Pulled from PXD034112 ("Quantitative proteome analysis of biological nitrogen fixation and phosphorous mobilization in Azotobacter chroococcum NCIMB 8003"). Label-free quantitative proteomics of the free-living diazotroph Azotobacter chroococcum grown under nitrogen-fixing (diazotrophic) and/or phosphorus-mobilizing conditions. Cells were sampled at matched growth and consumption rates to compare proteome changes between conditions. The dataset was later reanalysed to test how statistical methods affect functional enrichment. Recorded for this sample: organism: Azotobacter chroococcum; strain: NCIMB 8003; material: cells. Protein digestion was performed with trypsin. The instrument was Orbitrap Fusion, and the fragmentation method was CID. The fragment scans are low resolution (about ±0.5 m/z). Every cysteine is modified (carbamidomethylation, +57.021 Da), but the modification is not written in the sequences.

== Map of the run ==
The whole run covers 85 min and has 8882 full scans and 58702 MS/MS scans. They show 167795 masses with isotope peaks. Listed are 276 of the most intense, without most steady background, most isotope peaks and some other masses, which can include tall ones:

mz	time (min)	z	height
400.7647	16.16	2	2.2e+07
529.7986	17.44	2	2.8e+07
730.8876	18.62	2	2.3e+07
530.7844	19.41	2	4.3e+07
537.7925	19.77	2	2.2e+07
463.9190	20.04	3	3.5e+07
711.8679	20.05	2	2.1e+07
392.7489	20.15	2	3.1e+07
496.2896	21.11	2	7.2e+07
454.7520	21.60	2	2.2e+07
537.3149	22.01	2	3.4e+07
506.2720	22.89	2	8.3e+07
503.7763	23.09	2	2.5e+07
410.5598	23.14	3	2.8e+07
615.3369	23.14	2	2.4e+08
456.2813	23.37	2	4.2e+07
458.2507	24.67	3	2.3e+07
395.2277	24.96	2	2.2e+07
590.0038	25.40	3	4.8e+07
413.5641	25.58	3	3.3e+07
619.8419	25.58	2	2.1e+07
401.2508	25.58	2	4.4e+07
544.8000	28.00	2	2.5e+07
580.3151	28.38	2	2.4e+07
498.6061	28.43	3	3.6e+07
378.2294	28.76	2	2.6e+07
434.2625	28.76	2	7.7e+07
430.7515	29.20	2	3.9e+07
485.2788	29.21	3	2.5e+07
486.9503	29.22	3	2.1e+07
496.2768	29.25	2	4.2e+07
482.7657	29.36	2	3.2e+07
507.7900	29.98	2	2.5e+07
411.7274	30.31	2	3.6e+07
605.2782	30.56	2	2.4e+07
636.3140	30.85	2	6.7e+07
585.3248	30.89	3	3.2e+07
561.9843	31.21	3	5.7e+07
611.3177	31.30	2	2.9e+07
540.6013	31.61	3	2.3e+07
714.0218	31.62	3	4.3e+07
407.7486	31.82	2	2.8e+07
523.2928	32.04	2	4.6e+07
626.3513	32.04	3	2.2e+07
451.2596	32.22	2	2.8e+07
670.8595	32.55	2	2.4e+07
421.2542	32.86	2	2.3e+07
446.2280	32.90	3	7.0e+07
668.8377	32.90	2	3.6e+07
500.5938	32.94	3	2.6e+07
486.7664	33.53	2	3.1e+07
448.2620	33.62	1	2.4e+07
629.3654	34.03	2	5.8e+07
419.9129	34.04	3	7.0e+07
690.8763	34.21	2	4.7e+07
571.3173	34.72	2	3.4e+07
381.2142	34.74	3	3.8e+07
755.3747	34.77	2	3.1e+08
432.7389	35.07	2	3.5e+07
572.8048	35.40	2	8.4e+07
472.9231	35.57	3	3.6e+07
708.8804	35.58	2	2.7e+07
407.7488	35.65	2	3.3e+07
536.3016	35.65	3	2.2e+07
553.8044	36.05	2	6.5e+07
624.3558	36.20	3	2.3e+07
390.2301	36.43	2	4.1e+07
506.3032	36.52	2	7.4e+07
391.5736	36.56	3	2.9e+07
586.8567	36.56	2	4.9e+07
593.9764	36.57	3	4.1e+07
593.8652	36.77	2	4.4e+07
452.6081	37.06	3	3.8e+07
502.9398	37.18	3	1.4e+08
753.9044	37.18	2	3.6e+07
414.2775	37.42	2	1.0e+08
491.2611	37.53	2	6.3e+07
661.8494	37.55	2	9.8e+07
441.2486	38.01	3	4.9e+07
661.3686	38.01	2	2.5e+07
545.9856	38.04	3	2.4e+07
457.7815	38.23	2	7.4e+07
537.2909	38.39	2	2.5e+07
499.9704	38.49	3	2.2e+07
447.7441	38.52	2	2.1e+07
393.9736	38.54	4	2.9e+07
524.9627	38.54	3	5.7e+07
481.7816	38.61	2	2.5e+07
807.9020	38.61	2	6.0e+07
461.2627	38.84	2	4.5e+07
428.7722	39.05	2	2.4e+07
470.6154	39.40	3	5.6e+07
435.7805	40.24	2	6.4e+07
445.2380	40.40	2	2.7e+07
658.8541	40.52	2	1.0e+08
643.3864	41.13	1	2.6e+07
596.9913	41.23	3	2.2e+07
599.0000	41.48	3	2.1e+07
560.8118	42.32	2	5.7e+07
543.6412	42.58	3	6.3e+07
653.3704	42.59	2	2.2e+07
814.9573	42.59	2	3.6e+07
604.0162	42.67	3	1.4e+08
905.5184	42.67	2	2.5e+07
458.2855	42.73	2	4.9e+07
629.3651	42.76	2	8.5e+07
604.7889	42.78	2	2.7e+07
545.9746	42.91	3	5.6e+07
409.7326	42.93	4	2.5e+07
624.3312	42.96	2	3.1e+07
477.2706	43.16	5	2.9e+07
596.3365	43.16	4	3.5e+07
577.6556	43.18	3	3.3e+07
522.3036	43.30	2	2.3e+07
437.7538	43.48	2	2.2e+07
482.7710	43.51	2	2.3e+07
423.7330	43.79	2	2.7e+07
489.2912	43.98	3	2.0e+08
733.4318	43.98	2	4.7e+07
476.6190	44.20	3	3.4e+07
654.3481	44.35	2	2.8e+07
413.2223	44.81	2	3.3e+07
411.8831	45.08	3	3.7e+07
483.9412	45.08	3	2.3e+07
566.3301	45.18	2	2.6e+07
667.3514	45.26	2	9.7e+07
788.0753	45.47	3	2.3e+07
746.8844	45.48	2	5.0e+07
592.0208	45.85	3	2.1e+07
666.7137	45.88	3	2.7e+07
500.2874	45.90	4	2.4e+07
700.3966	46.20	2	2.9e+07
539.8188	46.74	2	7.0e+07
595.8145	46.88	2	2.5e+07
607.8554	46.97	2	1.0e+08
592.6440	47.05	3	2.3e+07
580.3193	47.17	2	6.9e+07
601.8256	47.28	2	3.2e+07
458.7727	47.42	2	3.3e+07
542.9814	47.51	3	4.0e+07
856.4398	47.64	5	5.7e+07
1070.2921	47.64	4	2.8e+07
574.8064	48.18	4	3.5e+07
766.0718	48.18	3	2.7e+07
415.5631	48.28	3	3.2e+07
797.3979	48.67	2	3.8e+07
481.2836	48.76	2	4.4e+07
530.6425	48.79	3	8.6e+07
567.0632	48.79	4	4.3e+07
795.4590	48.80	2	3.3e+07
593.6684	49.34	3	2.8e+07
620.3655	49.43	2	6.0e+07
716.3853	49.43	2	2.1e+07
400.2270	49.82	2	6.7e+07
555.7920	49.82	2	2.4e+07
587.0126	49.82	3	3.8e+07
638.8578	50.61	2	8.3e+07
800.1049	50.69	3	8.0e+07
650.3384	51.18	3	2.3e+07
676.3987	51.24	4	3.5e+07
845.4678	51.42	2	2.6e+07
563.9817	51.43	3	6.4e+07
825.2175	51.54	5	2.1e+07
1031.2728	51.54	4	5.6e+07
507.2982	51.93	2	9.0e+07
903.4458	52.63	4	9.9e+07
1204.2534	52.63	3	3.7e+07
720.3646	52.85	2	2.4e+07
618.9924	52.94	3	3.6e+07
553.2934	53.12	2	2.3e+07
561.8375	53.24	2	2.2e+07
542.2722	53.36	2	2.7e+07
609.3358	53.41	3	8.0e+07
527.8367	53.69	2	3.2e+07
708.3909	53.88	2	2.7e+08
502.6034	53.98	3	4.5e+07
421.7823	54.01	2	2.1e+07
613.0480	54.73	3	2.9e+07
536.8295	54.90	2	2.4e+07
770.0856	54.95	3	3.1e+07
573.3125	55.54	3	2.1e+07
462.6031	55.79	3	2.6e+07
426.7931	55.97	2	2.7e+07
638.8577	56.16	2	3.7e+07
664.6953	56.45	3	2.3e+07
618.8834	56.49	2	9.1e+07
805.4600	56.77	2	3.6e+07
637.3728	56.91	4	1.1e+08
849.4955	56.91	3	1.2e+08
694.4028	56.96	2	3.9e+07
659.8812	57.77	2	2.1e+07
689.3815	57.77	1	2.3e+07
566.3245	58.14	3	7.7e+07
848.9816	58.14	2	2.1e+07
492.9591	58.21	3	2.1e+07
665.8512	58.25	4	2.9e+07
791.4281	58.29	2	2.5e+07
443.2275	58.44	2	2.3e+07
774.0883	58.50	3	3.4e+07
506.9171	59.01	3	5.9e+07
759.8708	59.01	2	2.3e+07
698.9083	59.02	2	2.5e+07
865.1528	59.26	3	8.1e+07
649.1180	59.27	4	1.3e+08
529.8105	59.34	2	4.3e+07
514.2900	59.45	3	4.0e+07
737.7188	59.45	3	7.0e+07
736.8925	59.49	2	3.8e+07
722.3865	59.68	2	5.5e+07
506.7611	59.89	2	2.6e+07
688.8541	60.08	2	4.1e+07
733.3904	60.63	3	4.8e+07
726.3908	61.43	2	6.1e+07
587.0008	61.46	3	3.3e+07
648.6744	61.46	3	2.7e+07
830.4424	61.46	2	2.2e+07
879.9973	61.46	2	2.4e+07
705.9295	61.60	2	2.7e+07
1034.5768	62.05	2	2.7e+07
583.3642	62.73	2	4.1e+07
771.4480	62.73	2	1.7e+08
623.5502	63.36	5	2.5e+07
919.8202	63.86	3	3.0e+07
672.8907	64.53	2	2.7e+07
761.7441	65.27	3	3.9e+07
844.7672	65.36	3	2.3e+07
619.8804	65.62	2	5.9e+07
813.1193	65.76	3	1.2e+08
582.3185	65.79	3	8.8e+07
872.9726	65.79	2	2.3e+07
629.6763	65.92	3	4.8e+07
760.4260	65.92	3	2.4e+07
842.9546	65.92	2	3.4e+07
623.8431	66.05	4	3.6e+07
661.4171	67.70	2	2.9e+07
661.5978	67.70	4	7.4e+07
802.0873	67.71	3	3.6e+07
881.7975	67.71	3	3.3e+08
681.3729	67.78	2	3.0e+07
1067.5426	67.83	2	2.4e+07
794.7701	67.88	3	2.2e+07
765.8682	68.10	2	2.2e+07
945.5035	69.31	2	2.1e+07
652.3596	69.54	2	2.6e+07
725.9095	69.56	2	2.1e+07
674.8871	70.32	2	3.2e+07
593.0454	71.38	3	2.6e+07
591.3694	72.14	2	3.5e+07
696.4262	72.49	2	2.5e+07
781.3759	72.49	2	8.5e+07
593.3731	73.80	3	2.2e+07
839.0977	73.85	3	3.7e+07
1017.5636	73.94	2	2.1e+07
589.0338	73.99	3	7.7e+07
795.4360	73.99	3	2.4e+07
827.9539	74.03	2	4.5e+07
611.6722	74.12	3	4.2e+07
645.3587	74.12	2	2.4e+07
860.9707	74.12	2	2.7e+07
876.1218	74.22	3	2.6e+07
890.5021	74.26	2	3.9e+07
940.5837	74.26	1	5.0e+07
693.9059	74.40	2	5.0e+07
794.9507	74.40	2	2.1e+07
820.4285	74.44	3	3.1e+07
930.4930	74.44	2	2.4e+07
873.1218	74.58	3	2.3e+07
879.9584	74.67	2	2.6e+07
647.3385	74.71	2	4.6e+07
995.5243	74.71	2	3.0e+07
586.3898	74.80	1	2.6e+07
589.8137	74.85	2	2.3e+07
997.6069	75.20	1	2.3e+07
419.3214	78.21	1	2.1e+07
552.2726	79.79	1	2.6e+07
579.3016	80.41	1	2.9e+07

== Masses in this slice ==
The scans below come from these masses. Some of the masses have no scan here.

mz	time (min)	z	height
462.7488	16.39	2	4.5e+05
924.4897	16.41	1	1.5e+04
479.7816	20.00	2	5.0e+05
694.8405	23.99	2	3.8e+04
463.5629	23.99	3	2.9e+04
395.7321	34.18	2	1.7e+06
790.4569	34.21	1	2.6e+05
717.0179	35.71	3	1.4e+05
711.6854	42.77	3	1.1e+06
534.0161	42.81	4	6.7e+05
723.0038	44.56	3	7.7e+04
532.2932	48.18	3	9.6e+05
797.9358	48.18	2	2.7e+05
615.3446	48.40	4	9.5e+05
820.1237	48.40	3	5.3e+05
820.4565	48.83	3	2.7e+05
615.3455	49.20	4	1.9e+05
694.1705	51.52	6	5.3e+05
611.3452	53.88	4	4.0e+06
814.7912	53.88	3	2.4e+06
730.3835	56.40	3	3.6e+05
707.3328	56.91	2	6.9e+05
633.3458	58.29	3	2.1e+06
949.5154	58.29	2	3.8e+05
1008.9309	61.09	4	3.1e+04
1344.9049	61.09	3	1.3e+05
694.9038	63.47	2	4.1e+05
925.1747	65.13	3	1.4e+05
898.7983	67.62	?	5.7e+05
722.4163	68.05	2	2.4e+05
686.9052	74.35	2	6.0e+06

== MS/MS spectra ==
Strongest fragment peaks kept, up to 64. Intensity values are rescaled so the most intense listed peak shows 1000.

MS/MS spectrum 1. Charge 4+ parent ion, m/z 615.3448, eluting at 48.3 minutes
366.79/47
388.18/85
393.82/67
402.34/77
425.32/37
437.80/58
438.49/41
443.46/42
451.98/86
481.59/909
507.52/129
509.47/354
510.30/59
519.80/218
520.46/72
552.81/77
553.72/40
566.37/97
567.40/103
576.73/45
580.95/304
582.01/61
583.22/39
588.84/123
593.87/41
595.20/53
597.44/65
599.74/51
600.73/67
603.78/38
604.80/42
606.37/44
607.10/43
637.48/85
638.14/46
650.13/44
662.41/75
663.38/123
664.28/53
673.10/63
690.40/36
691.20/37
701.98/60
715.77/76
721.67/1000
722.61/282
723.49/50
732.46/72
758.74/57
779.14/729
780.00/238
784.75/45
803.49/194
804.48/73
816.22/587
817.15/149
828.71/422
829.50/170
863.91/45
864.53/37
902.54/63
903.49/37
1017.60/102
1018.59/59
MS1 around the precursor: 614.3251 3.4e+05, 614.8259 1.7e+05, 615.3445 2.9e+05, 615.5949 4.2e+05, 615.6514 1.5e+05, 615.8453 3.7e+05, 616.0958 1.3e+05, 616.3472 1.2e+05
Peptide call: IKAYANAAVDPAIM[Oxidation]GIGPVSATRR - 99%
Interpreted peaks:
ion	m/z
b_9++	451.98
y_14+++	481.59
y_10++	507.52
b_10++	509.47
y_15+++	519.80
y_11++	580.95
y_12++	637.48
y_14++	721.67
b_7	732.46
y_15++	779.14
b_8	803.49
b_8 13C	804.48
y_16++	828.71
b_9	902.54
b_9 13C	903.49
b_10	1017.60
b_10 13C	1018.59

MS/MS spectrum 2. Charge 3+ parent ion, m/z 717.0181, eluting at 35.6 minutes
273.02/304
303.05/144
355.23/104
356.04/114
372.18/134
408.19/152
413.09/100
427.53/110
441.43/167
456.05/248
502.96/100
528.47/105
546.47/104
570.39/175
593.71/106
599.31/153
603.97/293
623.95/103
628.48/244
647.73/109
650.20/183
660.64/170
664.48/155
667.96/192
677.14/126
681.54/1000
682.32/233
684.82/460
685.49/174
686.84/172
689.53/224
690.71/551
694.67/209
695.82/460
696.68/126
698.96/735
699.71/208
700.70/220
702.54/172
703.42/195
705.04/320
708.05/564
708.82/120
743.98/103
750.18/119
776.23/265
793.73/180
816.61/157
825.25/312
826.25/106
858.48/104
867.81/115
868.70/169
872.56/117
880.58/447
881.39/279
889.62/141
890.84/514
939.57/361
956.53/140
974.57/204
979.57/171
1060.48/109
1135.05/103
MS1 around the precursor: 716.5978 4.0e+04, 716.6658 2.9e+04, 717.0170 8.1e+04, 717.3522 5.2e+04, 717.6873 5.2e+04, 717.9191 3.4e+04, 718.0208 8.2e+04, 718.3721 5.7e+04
Peptide call: SNAVQVQKAYDM[Oxidation]IDNHGSR - 99%
Interpreted peaks:
ion	m/z
b_3	273.02
b_4	372.18
y_4	456.05
b_6	599.31
y_11++	647.73
y_14++	825.25
y_15++	889.62
y_17++	974.57
y_9	1060.48

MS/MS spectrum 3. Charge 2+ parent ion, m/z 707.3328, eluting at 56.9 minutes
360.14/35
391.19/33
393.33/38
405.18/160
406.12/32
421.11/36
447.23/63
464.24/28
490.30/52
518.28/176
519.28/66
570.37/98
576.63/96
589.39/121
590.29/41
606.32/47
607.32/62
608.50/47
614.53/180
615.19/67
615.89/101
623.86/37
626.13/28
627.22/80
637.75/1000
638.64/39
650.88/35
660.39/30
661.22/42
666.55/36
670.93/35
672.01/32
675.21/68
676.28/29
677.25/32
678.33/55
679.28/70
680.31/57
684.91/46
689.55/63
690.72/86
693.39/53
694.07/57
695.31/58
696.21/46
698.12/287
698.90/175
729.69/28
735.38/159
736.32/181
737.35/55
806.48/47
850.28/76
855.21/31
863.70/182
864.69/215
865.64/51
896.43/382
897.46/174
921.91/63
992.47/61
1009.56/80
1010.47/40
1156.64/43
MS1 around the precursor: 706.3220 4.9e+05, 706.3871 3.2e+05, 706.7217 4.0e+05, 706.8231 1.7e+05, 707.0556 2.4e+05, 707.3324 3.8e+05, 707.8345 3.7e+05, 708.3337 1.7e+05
Peptide call: CPFICFAASGGAR - 99%
Interpreted peaks:
ion	m/z
y_4	360.14
b_3	405.18
b_3 13C	406.12
y_5	447.23
a_4	490.30
b_4 or y_6	518.28
y_7	589.39
y_7 13C	590.29
y_12++	627.22
b_5	678.33
precursor-H2O++	698.12
y_8	736.32
y_8 13C	737.35
y_9	896.43
y_9 13C	897.46
y_10-NH3	992.47
y_10	1009.56
y_10 13C	1010.47
y_11	1156.64

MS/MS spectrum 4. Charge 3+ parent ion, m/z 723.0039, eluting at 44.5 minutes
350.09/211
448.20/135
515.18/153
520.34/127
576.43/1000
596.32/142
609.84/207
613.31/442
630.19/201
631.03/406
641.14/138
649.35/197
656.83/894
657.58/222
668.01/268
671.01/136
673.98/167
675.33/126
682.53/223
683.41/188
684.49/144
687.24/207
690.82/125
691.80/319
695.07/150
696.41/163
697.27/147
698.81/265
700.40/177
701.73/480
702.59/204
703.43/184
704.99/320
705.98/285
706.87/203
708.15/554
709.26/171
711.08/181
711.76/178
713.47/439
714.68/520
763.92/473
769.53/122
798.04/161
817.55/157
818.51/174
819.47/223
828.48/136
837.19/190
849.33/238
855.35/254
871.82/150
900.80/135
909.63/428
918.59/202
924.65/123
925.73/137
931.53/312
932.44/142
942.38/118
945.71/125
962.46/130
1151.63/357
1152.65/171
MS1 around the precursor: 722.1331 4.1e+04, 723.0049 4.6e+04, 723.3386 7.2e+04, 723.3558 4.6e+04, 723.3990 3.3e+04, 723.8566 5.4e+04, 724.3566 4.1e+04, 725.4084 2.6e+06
Peptide call: no reliable match

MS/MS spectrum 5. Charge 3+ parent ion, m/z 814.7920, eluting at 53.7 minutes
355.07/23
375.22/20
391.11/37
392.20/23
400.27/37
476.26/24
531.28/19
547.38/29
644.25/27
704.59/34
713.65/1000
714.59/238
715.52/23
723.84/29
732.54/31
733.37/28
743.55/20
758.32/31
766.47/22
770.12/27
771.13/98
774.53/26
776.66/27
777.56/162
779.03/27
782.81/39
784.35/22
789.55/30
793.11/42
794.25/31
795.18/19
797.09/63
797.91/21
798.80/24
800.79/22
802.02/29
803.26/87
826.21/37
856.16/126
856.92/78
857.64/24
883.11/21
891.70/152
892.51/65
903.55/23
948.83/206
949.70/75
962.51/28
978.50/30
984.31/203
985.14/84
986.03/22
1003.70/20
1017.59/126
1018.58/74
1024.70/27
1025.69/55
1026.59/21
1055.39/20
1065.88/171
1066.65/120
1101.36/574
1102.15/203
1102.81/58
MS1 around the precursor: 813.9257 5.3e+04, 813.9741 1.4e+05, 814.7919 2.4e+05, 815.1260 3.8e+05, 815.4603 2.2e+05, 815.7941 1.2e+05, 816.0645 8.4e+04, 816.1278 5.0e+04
Against scan 1, the neutral mass is about 16.00 Da lighter. Recurring here: that scan's b_7, b_8 and b_10. Moved by the same mass, divided by the ion's charge: that scan's y_14++ to 713.65, y_15++ to 771.13.
Peptide call: IKAYANAAVDPAIMGIGPVSATRR - 99%
Interpreted peaks:
ion	m/z
b_4	476.26
b_5	547.38
y_14++	713.65
b_7	732.54
y_15++	771.13
b_8	803.26
y_17++	856.16
y_18++	891.70
y_19++	948.83
y_20++	984.31
b_10	1017.59
b_10 13C	1018.58
y_21++	1065.88
y_22++	1101.36

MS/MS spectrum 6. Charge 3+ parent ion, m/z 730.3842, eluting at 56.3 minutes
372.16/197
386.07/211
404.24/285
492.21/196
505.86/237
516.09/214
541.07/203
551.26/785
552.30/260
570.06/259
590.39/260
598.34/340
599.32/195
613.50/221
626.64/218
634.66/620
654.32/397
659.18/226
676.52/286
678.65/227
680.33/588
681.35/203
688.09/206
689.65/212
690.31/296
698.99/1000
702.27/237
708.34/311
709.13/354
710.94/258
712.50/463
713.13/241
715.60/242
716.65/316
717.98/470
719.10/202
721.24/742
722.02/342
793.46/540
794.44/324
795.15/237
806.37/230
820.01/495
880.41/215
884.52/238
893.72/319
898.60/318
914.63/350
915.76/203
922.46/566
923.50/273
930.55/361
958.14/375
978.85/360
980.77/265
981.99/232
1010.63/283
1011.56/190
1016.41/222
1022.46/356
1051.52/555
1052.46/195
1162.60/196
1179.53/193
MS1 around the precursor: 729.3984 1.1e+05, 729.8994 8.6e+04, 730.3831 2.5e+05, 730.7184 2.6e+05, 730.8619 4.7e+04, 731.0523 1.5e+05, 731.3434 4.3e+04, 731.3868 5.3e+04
Peptide call: LDALKGNQGLQEELEFEQK - 99%
Interpreted peaks:
ion	m/z
y_3	404.24
b_10++	505.86
y_4	551.26
y_4 13C	552.30
b_11++	570.06
y_9++	590.39
b_6	598.34
b_12++	634.66
y_17+++	654.32
y_5	680.33
y_5 13C	681.35
b_13++	698.99
b_7	712.50
y_6	793.46
y_6 13C	794.44
b_15++	820.01
b_16-H2O++	884.52
b_16++	893.72
y_7	922.46
y_7 13C	923.50
b_17++	958.14
b_10	1010.63
b_10 13C	1011.56
b_18++	1022.46
y_8	1051.52
y_8 13C	1052.46
y_9	1179.53

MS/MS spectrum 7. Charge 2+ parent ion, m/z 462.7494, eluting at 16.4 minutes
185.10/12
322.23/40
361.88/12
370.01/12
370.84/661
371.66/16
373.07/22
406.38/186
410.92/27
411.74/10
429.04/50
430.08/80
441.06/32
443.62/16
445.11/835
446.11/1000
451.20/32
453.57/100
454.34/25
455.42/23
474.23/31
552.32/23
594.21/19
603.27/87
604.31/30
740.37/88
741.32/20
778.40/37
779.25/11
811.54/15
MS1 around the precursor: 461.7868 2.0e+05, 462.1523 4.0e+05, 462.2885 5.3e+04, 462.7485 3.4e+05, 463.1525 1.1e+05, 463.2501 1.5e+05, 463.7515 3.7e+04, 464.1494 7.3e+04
Peptide call: IAHETPEK - 99%
Interpreted peaks:
ion	m/z
b_2	185.10
b_3	322.23
y_6++	370.84
y_3	373.07
y_7++	406.38
b_4	451.20
precursor-H2O++	453.57
y_4	474.23
b_5	552.32
y_5	603.27
y_5 13C	604.31
y_6	740.37
y_6 13C	741.32
b_7	778.40
b_7 13C	779.25

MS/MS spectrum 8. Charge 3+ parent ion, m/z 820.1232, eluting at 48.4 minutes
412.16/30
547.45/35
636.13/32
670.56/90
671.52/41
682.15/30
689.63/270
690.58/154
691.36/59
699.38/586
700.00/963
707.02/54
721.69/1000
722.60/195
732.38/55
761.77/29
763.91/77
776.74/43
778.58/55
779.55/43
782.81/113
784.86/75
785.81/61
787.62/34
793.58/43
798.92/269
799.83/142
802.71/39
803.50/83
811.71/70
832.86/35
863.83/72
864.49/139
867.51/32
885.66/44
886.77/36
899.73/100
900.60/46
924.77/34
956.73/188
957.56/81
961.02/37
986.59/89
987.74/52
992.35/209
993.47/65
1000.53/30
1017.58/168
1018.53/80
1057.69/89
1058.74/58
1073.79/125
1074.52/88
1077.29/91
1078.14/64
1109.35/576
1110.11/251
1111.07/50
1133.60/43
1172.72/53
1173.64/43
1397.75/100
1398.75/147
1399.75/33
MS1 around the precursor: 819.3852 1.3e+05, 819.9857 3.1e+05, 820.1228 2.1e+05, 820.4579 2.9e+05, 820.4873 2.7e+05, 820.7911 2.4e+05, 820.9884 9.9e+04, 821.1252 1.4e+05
Same neutral mass as scan 1, in a different charge state and at about the same time. Recurring here: scan 1's b_7, b_8, b_10 and y_14++.
Peptide call: IKAYANAAVDPAIM[Oxidation]GIGPVSATRR - 99%
Interpreted peaks:
ion	m/z
b_5	547.45
y_6	689.63
y_6 13C	690.58
y_14++	721.69
b_7	732.38
y_23+++	782.81
b_8	803.50
y_18++	899.73
y_9 or y_19++	956.73
y_20++	992.35
b_10-NH3	1000.53
b_10	1017.58
b_10 13C	1018.53
y_21++	1073.79
y_22++	1109.35

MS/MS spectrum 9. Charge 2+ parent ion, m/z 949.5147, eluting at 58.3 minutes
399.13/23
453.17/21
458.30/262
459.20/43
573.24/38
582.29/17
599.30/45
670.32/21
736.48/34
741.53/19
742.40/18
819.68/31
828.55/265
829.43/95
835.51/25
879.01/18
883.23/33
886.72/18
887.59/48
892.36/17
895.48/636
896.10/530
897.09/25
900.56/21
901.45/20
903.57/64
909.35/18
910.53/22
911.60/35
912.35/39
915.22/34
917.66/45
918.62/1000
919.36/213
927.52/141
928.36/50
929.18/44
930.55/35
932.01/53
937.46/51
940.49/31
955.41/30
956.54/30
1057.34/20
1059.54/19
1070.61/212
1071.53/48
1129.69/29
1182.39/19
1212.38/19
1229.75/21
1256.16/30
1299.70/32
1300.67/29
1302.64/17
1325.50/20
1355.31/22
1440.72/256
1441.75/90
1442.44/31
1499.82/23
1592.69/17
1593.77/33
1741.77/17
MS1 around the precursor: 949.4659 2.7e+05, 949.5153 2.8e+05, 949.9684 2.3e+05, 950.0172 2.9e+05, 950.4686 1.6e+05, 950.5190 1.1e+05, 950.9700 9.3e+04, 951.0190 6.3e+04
Peptide call: IERAEAVADDAALDGLIR - 99%
Interpreted peaks:
ion	m/z
b_3	399.13
b_4-NH3	453.17
y_4	458.30
y_4 13C	459.20
y_5	573.24
b_5-NH3	582.29
b_5	599.30
b_6	670.32
y_8	828.55
y_8 13C	829.43
a_9	927.52
b_9-H2O	937.46
precursor-H2O++	940.49
b_9	955.41
b_10	1070.61
b_10 13C	1071.53
y_11	1129.69
y_13	1299.70
y_13 13C	1300.67
b_14	1440.72
b_14 13C	1441.75
y_15	1499.82
b_16-NH3	1593.77

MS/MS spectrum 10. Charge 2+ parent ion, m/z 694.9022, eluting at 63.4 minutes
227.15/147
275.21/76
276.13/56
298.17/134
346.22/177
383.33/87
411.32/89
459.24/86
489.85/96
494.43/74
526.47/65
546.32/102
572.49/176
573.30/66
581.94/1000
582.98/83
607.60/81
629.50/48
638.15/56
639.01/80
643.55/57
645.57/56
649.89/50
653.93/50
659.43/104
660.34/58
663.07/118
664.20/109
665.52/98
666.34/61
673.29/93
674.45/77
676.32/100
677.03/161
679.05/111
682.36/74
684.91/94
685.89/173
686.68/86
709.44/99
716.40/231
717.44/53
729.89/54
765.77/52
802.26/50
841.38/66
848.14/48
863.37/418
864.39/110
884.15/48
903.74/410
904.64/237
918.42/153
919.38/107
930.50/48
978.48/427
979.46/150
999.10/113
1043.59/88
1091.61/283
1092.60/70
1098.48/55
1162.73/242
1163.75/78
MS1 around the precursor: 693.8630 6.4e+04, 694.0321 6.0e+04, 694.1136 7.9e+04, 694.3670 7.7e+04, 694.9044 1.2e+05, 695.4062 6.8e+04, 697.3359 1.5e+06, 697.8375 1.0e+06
Peptide call: LLALDM[Oxidation]GSLIAGAK - 99%
Interpreted peaks:
ion	m/z
b_2	227.15
y_3	275.21
b_3	298.17
y_4	346.22
a_4	383.33
b_4	411.32
y_5	459.24
y_10++	489.85
y_11++	546.32
y_6	572.49
y_6 13C	573.30
y_12++	581.94
y_7	659.43
y_7 13C	660.34
b_6	673.29
precursor-H2O++	685.89
y_8	716.40
y_8 13C	717.44
y_9	863.37
y_9 13C	864.39
b_9	930.50
y_10	978.48
y_10 13C	979.46
b_10	1043.59
y_11	1091.61
y_11 13C	1092.60
y_12	1162.73
y_12 13C	1163.75

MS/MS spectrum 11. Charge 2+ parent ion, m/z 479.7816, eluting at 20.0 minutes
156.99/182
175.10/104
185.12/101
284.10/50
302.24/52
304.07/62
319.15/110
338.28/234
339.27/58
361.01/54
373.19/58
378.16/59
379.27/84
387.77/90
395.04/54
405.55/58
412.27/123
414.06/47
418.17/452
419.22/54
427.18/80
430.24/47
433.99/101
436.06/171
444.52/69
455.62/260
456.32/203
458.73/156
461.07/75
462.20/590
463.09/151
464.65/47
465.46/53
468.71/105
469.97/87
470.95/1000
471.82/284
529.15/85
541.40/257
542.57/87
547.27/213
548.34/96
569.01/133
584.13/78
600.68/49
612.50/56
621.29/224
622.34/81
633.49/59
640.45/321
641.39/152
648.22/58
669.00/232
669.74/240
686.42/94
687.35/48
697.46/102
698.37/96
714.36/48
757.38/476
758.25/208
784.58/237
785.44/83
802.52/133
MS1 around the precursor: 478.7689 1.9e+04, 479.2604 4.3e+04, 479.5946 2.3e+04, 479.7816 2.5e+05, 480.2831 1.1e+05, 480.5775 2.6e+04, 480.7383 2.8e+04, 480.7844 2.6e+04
Peptide call: ALAREVGSR - 99%
Interpreted peaks:
ion	m/z
a_2 or y_1-H2O	156.99
y_1	175.10
b_2	185.12
y_3-NH3	302.24
y_3	319.15
y_7++	387.77
b_4	412.27
y_4	418.17
y_4 13C	419.22
precursor-H2O++	470.95
b_5	541.40
b_5 13C	542.57
y_5	547.27
y_5 13C	548.34
b_6	640.45
b_6 13C	641.39
b_7	697.46
y_7-NH3	757.38
y_7-NH3 13C	758.25
b_8	784.58
b_8 13C	785.44

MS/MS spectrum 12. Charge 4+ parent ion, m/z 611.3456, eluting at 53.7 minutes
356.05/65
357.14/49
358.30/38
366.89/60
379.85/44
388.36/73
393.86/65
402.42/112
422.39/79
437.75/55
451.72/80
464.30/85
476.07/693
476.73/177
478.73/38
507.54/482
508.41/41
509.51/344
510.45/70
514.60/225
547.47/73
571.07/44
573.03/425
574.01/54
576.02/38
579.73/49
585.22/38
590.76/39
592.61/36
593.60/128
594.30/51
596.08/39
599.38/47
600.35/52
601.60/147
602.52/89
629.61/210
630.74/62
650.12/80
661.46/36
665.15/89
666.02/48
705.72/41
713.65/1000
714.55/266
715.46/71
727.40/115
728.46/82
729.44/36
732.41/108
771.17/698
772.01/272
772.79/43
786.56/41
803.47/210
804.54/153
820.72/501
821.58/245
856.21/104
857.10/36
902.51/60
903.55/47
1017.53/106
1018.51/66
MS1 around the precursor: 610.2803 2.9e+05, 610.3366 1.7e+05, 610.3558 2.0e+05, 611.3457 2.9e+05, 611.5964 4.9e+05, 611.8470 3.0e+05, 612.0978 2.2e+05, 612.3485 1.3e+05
Same neutral mass as scan 5, in a different charge state and at about the same time. The peaks in common include that scan's b_7, b_8, b_10, y_14++, y_15++ and y_17++.
Peptide call: IKAYANAAVDPAIMGIGPVSATRR - 99%
Interpreted peaks:
ion	m/z
b_8++	402.42
b_9++	451.72
y_14+++	476.07
y_10++	507.54
b_10++	509.51
y_15+++	514.60
y_11++	573.03
b_12++	593.60
y_12++	629.61
b_13++	650.12
b_6	661.46
y_13++	665.15
y_14++	713.65
b_7	732.41
y_15++	771.17
y_7	786.56
b_8	803.47
y_16++	820.72
y_17++	856.21
b_9	902.51
b_10	1017.53
b_10 13C	1018.51

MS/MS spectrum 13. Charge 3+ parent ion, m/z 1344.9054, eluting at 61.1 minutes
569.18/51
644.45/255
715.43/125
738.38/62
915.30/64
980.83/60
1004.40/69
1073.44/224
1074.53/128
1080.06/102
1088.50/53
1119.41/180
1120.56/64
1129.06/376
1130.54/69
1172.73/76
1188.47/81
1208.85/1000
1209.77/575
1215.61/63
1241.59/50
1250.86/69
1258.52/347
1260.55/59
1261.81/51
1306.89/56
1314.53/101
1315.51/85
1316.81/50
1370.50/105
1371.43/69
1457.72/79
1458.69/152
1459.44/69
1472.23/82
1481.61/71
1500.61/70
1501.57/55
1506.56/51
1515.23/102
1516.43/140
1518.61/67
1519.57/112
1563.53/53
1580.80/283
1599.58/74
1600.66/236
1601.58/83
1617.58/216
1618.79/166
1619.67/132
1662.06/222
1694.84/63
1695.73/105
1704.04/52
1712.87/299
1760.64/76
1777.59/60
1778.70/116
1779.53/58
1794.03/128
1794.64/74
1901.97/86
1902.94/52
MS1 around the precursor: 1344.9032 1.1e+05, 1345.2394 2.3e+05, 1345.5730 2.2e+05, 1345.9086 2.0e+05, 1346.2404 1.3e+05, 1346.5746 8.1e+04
Peptide call: CASEYTYEDGTQLVCPECAHEWSADGTAEAPVEGDK - 90%
Interpreted peaks:
ion	m/z
y_6	644.45
y_7	715.43
y_9	915.30
b_8	1004.40
y_11	1073.44
y_11 13C	1074.53
y_20++	1080.06
b_9	1119.41
b_9 13C	1120.56
y_12	1188.47
y_22++	1208.85
y_13-H2O	1241.59
y_23++	1258.52
y_24++	1314.53
y_27++	1457.72
y_28++	1515.23
b_13	1518.61
b_14-H2O	1599.58
b_14-NH3	1600.66
b_14-NH3 13C	1601.58
b_14	1617.58
y_16	1662.06
b_15-NH3	1760.64
b_15	1777.59

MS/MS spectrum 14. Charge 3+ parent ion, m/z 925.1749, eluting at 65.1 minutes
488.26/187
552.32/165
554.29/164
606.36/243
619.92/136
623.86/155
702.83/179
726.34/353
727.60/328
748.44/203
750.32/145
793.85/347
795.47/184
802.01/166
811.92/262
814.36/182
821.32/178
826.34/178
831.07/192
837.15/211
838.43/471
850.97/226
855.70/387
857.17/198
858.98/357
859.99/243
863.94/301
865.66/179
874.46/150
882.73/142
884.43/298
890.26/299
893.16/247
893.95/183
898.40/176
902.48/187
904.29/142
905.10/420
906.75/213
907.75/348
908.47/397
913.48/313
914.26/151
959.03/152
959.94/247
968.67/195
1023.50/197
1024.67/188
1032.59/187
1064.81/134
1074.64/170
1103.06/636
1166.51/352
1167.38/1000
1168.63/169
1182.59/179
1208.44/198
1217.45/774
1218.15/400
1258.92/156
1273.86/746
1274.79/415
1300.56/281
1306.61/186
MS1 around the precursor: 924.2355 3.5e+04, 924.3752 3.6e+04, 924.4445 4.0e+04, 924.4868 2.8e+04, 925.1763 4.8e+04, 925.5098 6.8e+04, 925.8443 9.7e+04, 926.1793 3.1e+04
Peptide call: NLLTGAGTETVYRADDKLEPIILDR - 99%
Interpreted peaks:
ion	m/z
b_6-H2O	552.32
y_10++ or y_15+++	606.36
y_6	726.34
y_22+++	811.92
y_7	855.70
y_14++	858.98
y_15++	908.47
y_16++	959.03
b_18++	959.94
y_8	968.67
y_17++	1023.50
y_19++	1103.06
y_21++	1166.51
y_22++	1217.45
y_23++	1273.86
b_24++	1300.56

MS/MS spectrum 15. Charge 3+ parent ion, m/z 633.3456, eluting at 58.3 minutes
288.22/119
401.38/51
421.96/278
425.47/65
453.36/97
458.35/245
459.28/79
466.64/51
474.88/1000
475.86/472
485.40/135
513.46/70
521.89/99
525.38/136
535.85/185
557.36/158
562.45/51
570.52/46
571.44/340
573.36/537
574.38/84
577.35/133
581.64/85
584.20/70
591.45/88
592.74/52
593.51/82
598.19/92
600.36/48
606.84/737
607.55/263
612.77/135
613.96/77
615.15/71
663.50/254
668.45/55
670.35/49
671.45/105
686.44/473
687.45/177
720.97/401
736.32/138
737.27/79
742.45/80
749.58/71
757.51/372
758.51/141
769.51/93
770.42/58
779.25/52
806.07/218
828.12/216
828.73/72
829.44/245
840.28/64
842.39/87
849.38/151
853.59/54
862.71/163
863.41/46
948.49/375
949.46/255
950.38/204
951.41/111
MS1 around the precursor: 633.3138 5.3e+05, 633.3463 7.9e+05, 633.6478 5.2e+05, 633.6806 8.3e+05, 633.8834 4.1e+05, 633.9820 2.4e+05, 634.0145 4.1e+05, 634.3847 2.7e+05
Same neutral mass as scan 9, at another charge and at about the same time. Shared peaks include that scan's b_6, y_4 and y_5.
Peptide call: IERAEAVADDAALDGLIR - 99%
Interpreted peaks:
ion	m/z
y_2	288.22
y_3	401.38
y_4	458.35
y_4 13C	459.28
b_10++	535.85
b_11++	571.44
y_5	573.36
y_5 13C	574.38
b_12++	606.84
b_13++	663.50
y_6-H2O	668.45
b_6	670.35
y_6	686.44
y_6 13C	687.45
b_14++	720.97
b_15++	749.58
y_7	757.51
y_7 13C	758.51
b_7	769.51
b_7 13C	770.42
b_16++	806.07
b_17-H2O++	853.59
b_17++	862.71

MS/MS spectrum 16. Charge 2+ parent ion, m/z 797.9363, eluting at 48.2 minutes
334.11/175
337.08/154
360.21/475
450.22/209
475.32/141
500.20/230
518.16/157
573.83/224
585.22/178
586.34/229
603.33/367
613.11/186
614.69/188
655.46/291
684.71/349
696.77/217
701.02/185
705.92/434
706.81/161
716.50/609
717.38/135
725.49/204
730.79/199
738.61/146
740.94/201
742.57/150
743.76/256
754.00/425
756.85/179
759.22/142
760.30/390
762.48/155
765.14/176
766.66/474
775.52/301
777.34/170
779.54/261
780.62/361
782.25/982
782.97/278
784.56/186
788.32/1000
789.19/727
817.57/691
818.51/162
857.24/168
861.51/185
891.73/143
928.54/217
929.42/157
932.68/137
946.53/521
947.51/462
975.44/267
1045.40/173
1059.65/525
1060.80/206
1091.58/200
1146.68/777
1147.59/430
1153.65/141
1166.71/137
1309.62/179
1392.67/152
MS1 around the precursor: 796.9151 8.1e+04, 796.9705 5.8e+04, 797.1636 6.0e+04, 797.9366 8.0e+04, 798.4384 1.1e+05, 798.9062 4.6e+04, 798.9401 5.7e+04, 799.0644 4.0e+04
Peptide call: ALTYSLETLQDRGK - 99%
Interpreted peaks:
ion	m/z
y_3	360.21
y_4	475.32
y_10++	573.83
y_5-NH3	586.34
y_5	603.33
y_11++	655.46
y_12++	705.92
y_6	716.50
y_6 13C	717.38
y_13++	762.48
y_7	817.57
y_7 13C	818.51
b_8-H2O	861.51
y_8-H2O	928.54
y_8-H2O 13C	929.42
y_8	946.53
y_9	1059.65
y_9 13C	1060.80
y_10	1146.68
y_10 13C	1147.59
y_11	1309.62

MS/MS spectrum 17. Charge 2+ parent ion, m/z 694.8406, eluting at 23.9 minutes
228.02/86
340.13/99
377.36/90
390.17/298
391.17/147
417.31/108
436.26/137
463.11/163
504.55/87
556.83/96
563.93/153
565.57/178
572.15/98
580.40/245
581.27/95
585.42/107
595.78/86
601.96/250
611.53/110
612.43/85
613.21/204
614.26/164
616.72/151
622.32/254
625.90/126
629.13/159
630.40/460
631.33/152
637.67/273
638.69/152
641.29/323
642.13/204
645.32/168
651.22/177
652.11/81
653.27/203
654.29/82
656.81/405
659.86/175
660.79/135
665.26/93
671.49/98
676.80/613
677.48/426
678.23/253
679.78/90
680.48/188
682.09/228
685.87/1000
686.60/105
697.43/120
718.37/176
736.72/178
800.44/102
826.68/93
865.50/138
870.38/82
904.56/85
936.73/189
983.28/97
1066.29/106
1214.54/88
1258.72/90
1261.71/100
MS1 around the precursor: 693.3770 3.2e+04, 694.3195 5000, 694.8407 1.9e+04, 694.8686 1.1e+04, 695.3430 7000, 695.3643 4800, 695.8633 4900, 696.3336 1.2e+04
Peptide call: VSHEAFEQANTR - 98%
Interpreted peaks:
ion	m/z
y_3	390.17
y_10++	601.96
y_11++	645.32
b_6-H2O	653.27
b_6-H2O 13C	654.29
b_6	671.49
precursor-H2O++	685.87
y_6	718.37
b_7	800.44
y_7	865.50
b_11	1214.54

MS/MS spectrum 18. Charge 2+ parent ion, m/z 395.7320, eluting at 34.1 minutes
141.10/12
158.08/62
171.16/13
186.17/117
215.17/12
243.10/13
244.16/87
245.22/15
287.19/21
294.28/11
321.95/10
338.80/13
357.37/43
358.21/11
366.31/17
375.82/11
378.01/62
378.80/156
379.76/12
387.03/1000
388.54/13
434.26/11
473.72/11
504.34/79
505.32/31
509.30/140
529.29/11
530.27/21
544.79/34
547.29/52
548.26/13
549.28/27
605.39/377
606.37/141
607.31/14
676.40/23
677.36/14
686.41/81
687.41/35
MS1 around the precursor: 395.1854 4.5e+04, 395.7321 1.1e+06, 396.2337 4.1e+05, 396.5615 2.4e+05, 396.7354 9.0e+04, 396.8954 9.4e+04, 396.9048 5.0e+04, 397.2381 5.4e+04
Peptide call: NATFIPK - 98%
Interpreted peaks:
ion	m/z
a_2	158.08
b_2	186.17
y_2	244.16
b_3	287.19
y_3	357.37
y_3 13C	358.21
precursor-H2O++	387.03
y_4	504.34
y_4 13C	505.32
b_5-NH3	530.27
b_5	547.29
b_5 13C	548.26
y_5	605.39
y_5 13C	606.37
y_6	676.40

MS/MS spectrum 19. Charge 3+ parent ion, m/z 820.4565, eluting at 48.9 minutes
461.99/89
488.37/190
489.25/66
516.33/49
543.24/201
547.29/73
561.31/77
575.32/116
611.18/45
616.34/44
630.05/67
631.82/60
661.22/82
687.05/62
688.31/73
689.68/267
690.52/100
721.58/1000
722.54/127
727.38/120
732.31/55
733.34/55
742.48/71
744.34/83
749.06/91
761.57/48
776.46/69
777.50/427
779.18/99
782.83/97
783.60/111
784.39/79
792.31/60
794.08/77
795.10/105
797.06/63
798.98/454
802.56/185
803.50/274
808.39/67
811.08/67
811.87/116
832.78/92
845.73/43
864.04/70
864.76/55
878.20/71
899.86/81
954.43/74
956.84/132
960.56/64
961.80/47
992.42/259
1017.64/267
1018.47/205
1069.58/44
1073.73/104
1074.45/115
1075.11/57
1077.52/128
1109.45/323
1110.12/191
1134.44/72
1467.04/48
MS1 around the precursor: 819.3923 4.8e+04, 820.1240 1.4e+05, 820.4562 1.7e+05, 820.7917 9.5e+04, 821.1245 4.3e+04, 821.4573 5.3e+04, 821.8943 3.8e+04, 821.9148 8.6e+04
Peptide call: IKAYANAAVDPAIM[Oxidation]GIGPVSATRR selected as M+1 - 95%
Interpreted peaks:
ion	m/z
y_6	689.68
y_6 13C	690.52
y_14++	721.58
y_15++	779.18
y_23+++	782.83
b_8	803.50
y_17++	864.04
y_18++	899.86
y_9 or y_19++	956.84
y_20++	992.42
b_10	1017.64
b_10 13C	1018.47
y_21++	1073.73
y_22++	1109.45

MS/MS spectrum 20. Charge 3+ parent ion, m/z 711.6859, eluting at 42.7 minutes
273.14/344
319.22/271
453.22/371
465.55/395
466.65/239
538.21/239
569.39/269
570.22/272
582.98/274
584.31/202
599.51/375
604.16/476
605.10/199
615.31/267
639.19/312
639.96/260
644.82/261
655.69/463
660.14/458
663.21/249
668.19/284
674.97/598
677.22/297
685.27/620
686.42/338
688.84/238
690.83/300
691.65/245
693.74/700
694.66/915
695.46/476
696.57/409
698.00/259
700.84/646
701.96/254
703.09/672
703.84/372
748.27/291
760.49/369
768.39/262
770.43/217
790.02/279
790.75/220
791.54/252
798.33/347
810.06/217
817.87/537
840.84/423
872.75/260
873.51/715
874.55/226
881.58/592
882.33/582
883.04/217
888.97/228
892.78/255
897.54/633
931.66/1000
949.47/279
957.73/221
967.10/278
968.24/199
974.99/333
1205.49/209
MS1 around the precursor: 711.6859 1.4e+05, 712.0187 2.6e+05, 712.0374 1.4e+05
Relative to scan 2, the neutral mass is about 16.00 Da lighter. Recurring here: that scan's b_3 and b_6. Shifted by that mass, divided by the ion's charge: that scan's y_15++ to 881.58.
Peptide call: SNAVQVQKAYDMIDNHGSR - 99%
Interpreted peaks:
ion	m/z
b_3	273.14
y_3	319.22
y_5	570.22
b_6	599.51
y_10++	604.16
y_17+++	644.82
b_12++ or y_6-NH3	668.19
y_6	685.27
y_6 13C	686.42
y_7	798.33
y_14++	817.87
y_15++	881.58

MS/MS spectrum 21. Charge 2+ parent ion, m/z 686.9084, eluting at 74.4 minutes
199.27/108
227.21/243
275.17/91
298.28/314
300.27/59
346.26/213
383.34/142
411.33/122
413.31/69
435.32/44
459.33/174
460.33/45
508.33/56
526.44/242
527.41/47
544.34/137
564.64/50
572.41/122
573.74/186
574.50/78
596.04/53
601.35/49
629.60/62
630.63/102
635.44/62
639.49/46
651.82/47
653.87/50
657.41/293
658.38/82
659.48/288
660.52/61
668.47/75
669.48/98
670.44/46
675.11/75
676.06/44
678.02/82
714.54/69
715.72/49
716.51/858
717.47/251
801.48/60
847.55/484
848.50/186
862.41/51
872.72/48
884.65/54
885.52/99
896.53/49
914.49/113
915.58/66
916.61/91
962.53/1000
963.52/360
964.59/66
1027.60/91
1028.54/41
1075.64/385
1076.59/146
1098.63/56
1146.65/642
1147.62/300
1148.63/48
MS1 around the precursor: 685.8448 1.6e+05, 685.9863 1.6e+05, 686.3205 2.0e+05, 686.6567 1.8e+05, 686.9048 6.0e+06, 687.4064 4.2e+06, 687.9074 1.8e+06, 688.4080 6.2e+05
Against scan 10, the neutral mass is about 15.99 Da lighter. Recurring here: scan 10's b_3, b_4, y_3, y_4, y_5, y_6, y_7 and y_8. Moved by the same mass: that scan's b_6 to 657.41, b_9 to 914.49, b_10 to 1027.60, y_9 to 847.55, y_10 to 962.53.
Peptide call: LLALDMGSLIAGAK - 99%
Interpreted peaks:
ion	m/z
a_2	199.27
b_2	227.21
y_3	275.17
b_3	298.28
y_4	346.26
a_4	383.34
b_4	411.33
y_5	459.33
y_5 13C	460.33
b_5-H2O	508.33
b_5	526.44
b_5 13C	527.41
y_6	572.41
y_13++	630.63
b_6-H2O	639.49
b_6	657.41
b_6 13C	658.38
y_7	659.48
y_7 13C	660.52
precursor-H2O++	678.02
b_7	714.54
y_8	716.51
y_8 13C	717.47
b_8	801.48
y_9	847.55
y_9 13C	848.50
b_9-H2O	896.53
b_9	914.49
b_9 13C	915.58
y_10	962.53
y_10 13C	963.52
b_10	1027.60
b_10 13C	1028.54
y_11	1075.64
y_11 13C	1076.59
b_11	1098.63
y_12	1146.65
y_12 13C	1147.62

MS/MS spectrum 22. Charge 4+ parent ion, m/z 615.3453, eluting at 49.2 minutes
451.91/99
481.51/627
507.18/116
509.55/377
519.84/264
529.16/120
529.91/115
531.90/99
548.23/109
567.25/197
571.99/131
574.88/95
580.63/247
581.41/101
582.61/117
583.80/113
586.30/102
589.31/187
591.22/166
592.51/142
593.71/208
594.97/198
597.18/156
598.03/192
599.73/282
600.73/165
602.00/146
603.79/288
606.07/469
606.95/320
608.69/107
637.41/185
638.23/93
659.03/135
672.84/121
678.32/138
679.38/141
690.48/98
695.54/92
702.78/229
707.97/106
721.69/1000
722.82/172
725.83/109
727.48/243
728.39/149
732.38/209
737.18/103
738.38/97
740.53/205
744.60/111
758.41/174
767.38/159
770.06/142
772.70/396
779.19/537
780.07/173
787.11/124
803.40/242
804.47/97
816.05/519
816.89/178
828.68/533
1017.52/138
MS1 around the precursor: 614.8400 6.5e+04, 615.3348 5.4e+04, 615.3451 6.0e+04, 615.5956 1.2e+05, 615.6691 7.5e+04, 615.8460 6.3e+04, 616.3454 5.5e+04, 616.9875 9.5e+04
Same precursor as scan 1. Shared peaks include that scan's b_9++, b_10, b_10++, y_12++, y_14++, y_14+++, y_15++ and y_16++.
Peptide call: IKAYANAAVDPAIM[Oxidation]GIGPVSATRR - 90%
Interpreted peaks:
ion	m/z
b_9++	451.91
y_14+++	481.51
b_10++	509.55
y_12++	637.41
y_13++	672.84
y_14++	721.69
b_7	732.38
y_15++	779.19
b_8	803.40
b_8 13C	804.47
y_16++	828.68
b_10	1017.52

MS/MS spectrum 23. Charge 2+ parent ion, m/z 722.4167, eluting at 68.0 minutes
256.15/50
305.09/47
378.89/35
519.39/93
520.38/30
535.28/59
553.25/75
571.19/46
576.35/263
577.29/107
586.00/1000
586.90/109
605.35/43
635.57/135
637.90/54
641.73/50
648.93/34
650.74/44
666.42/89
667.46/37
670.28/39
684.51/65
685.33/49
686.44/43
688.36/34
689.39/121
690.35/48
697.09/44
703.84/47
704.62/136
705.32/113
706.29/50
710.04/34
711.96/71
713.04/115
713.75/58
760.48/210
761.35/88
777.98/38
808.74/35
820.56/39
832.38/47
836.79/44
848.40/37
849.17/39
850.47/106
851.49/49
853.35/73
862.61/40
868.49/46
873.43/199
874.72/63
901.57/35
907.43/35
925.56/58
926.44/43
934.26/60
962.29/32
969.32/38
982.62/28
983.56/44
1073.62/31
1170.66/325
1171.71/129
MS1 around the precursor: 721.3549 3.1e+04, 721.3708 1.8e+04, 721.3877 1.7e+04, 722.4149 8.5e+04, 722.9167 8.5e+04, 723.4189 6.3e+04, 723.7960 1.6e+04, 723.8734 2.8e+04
Peptide call: SSVPSILAIGDVTGK - 99%
Interpreted peaks:
ion	m/z
b_3-H2O	256.15
y_3	305.09
y_5	519.39
y_5 13C	520.38
b_6-H2O	553.25
y_6	576.35
y_6 13C	577.29
y_12++	586.00
y_13++	635.57
b_7-H2O	666.42
b_7-H2O 13C	667.46
b_7	684.51
y_7	689.39
y_7 13C	690.35
y_8	760.48
y_8 13C	761.35
b_9-H2O	850.47
b_9-H2O 13C	851.49
b_9	868.49
y_9	873.43
b_10	925.56
b_10 13C	926.44
y_11	1073.62
y_12	1170.66
y_12 13C	1171.71

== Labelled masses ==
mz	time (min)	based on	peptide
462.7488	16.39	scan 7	IAHETPEK
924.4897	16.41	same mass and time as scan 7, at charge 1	IAHETPEK
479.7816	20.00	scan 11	ALAREVGSR
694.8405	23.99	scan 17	VSHEAFEQANTR
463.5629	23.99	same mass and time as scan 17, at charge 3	VSHEAFEQANTR
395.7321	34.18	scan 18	NATFIPK
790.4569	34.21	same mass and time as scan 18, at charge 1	NATFIPK
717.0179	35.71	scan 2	SNAVQVQKAYDM[Oxidation]IDNHGSR
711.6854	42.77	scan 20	SNAVQVQKAYDMIDNHGSR
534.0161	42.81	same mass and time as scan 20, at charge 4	SNAVQVQKAYDMIDNHGSR
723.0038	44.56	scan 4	no label
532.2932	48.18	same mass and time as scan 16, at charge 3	ALTYSLETLQDRGK
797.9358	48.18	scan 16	ALTYSLETLQDRGK
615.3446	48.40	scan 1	IKAYANAAVDPAIM[Oxidation]GIGPVSATRR
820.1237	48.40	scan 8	IKAYANAAVDPAIM[Oxidation]GIGPVSATRR
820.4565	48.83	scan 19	IKAYANAAVDPAIM[Oxidation]GIGPVSATRR selected as M+1
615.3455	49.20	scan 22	IKAYANAAVDPAIM[Oxidation]GIGPVSATRR
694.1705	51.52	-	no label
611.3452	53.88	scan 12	IKAYANAAVDPAIMGIGPVSATRR
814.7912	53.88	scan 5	IKAYANAAVDPAIMGIGPVSATRR
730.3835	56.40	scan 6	LDALKGNQGLQEELEFEQK
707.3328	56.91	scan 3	CPFICFAASGGAR
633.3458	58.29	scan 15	IERAEAVADDAALDGLIR
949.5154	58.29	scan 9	IERAEAVADDAALDGLIR
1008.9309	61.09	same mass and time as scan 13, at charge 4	CASEYTYEDGTQLVCPECAHEWSADGTAEAPVEGDK
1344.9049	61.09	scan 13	CASEYTYEDGTQLVCPECAHEWSADGTAEAPVEGDK
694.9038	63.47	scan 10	LLALDM[Oxidation]GSLIAGAK
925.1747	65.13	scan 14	NLLTGAGTETVYRADDKLEPIILDR
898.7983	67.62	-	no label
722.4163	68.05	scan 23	SSVPSILAIGDVTGK
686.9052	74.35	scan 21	LLALDMGSLIAGAK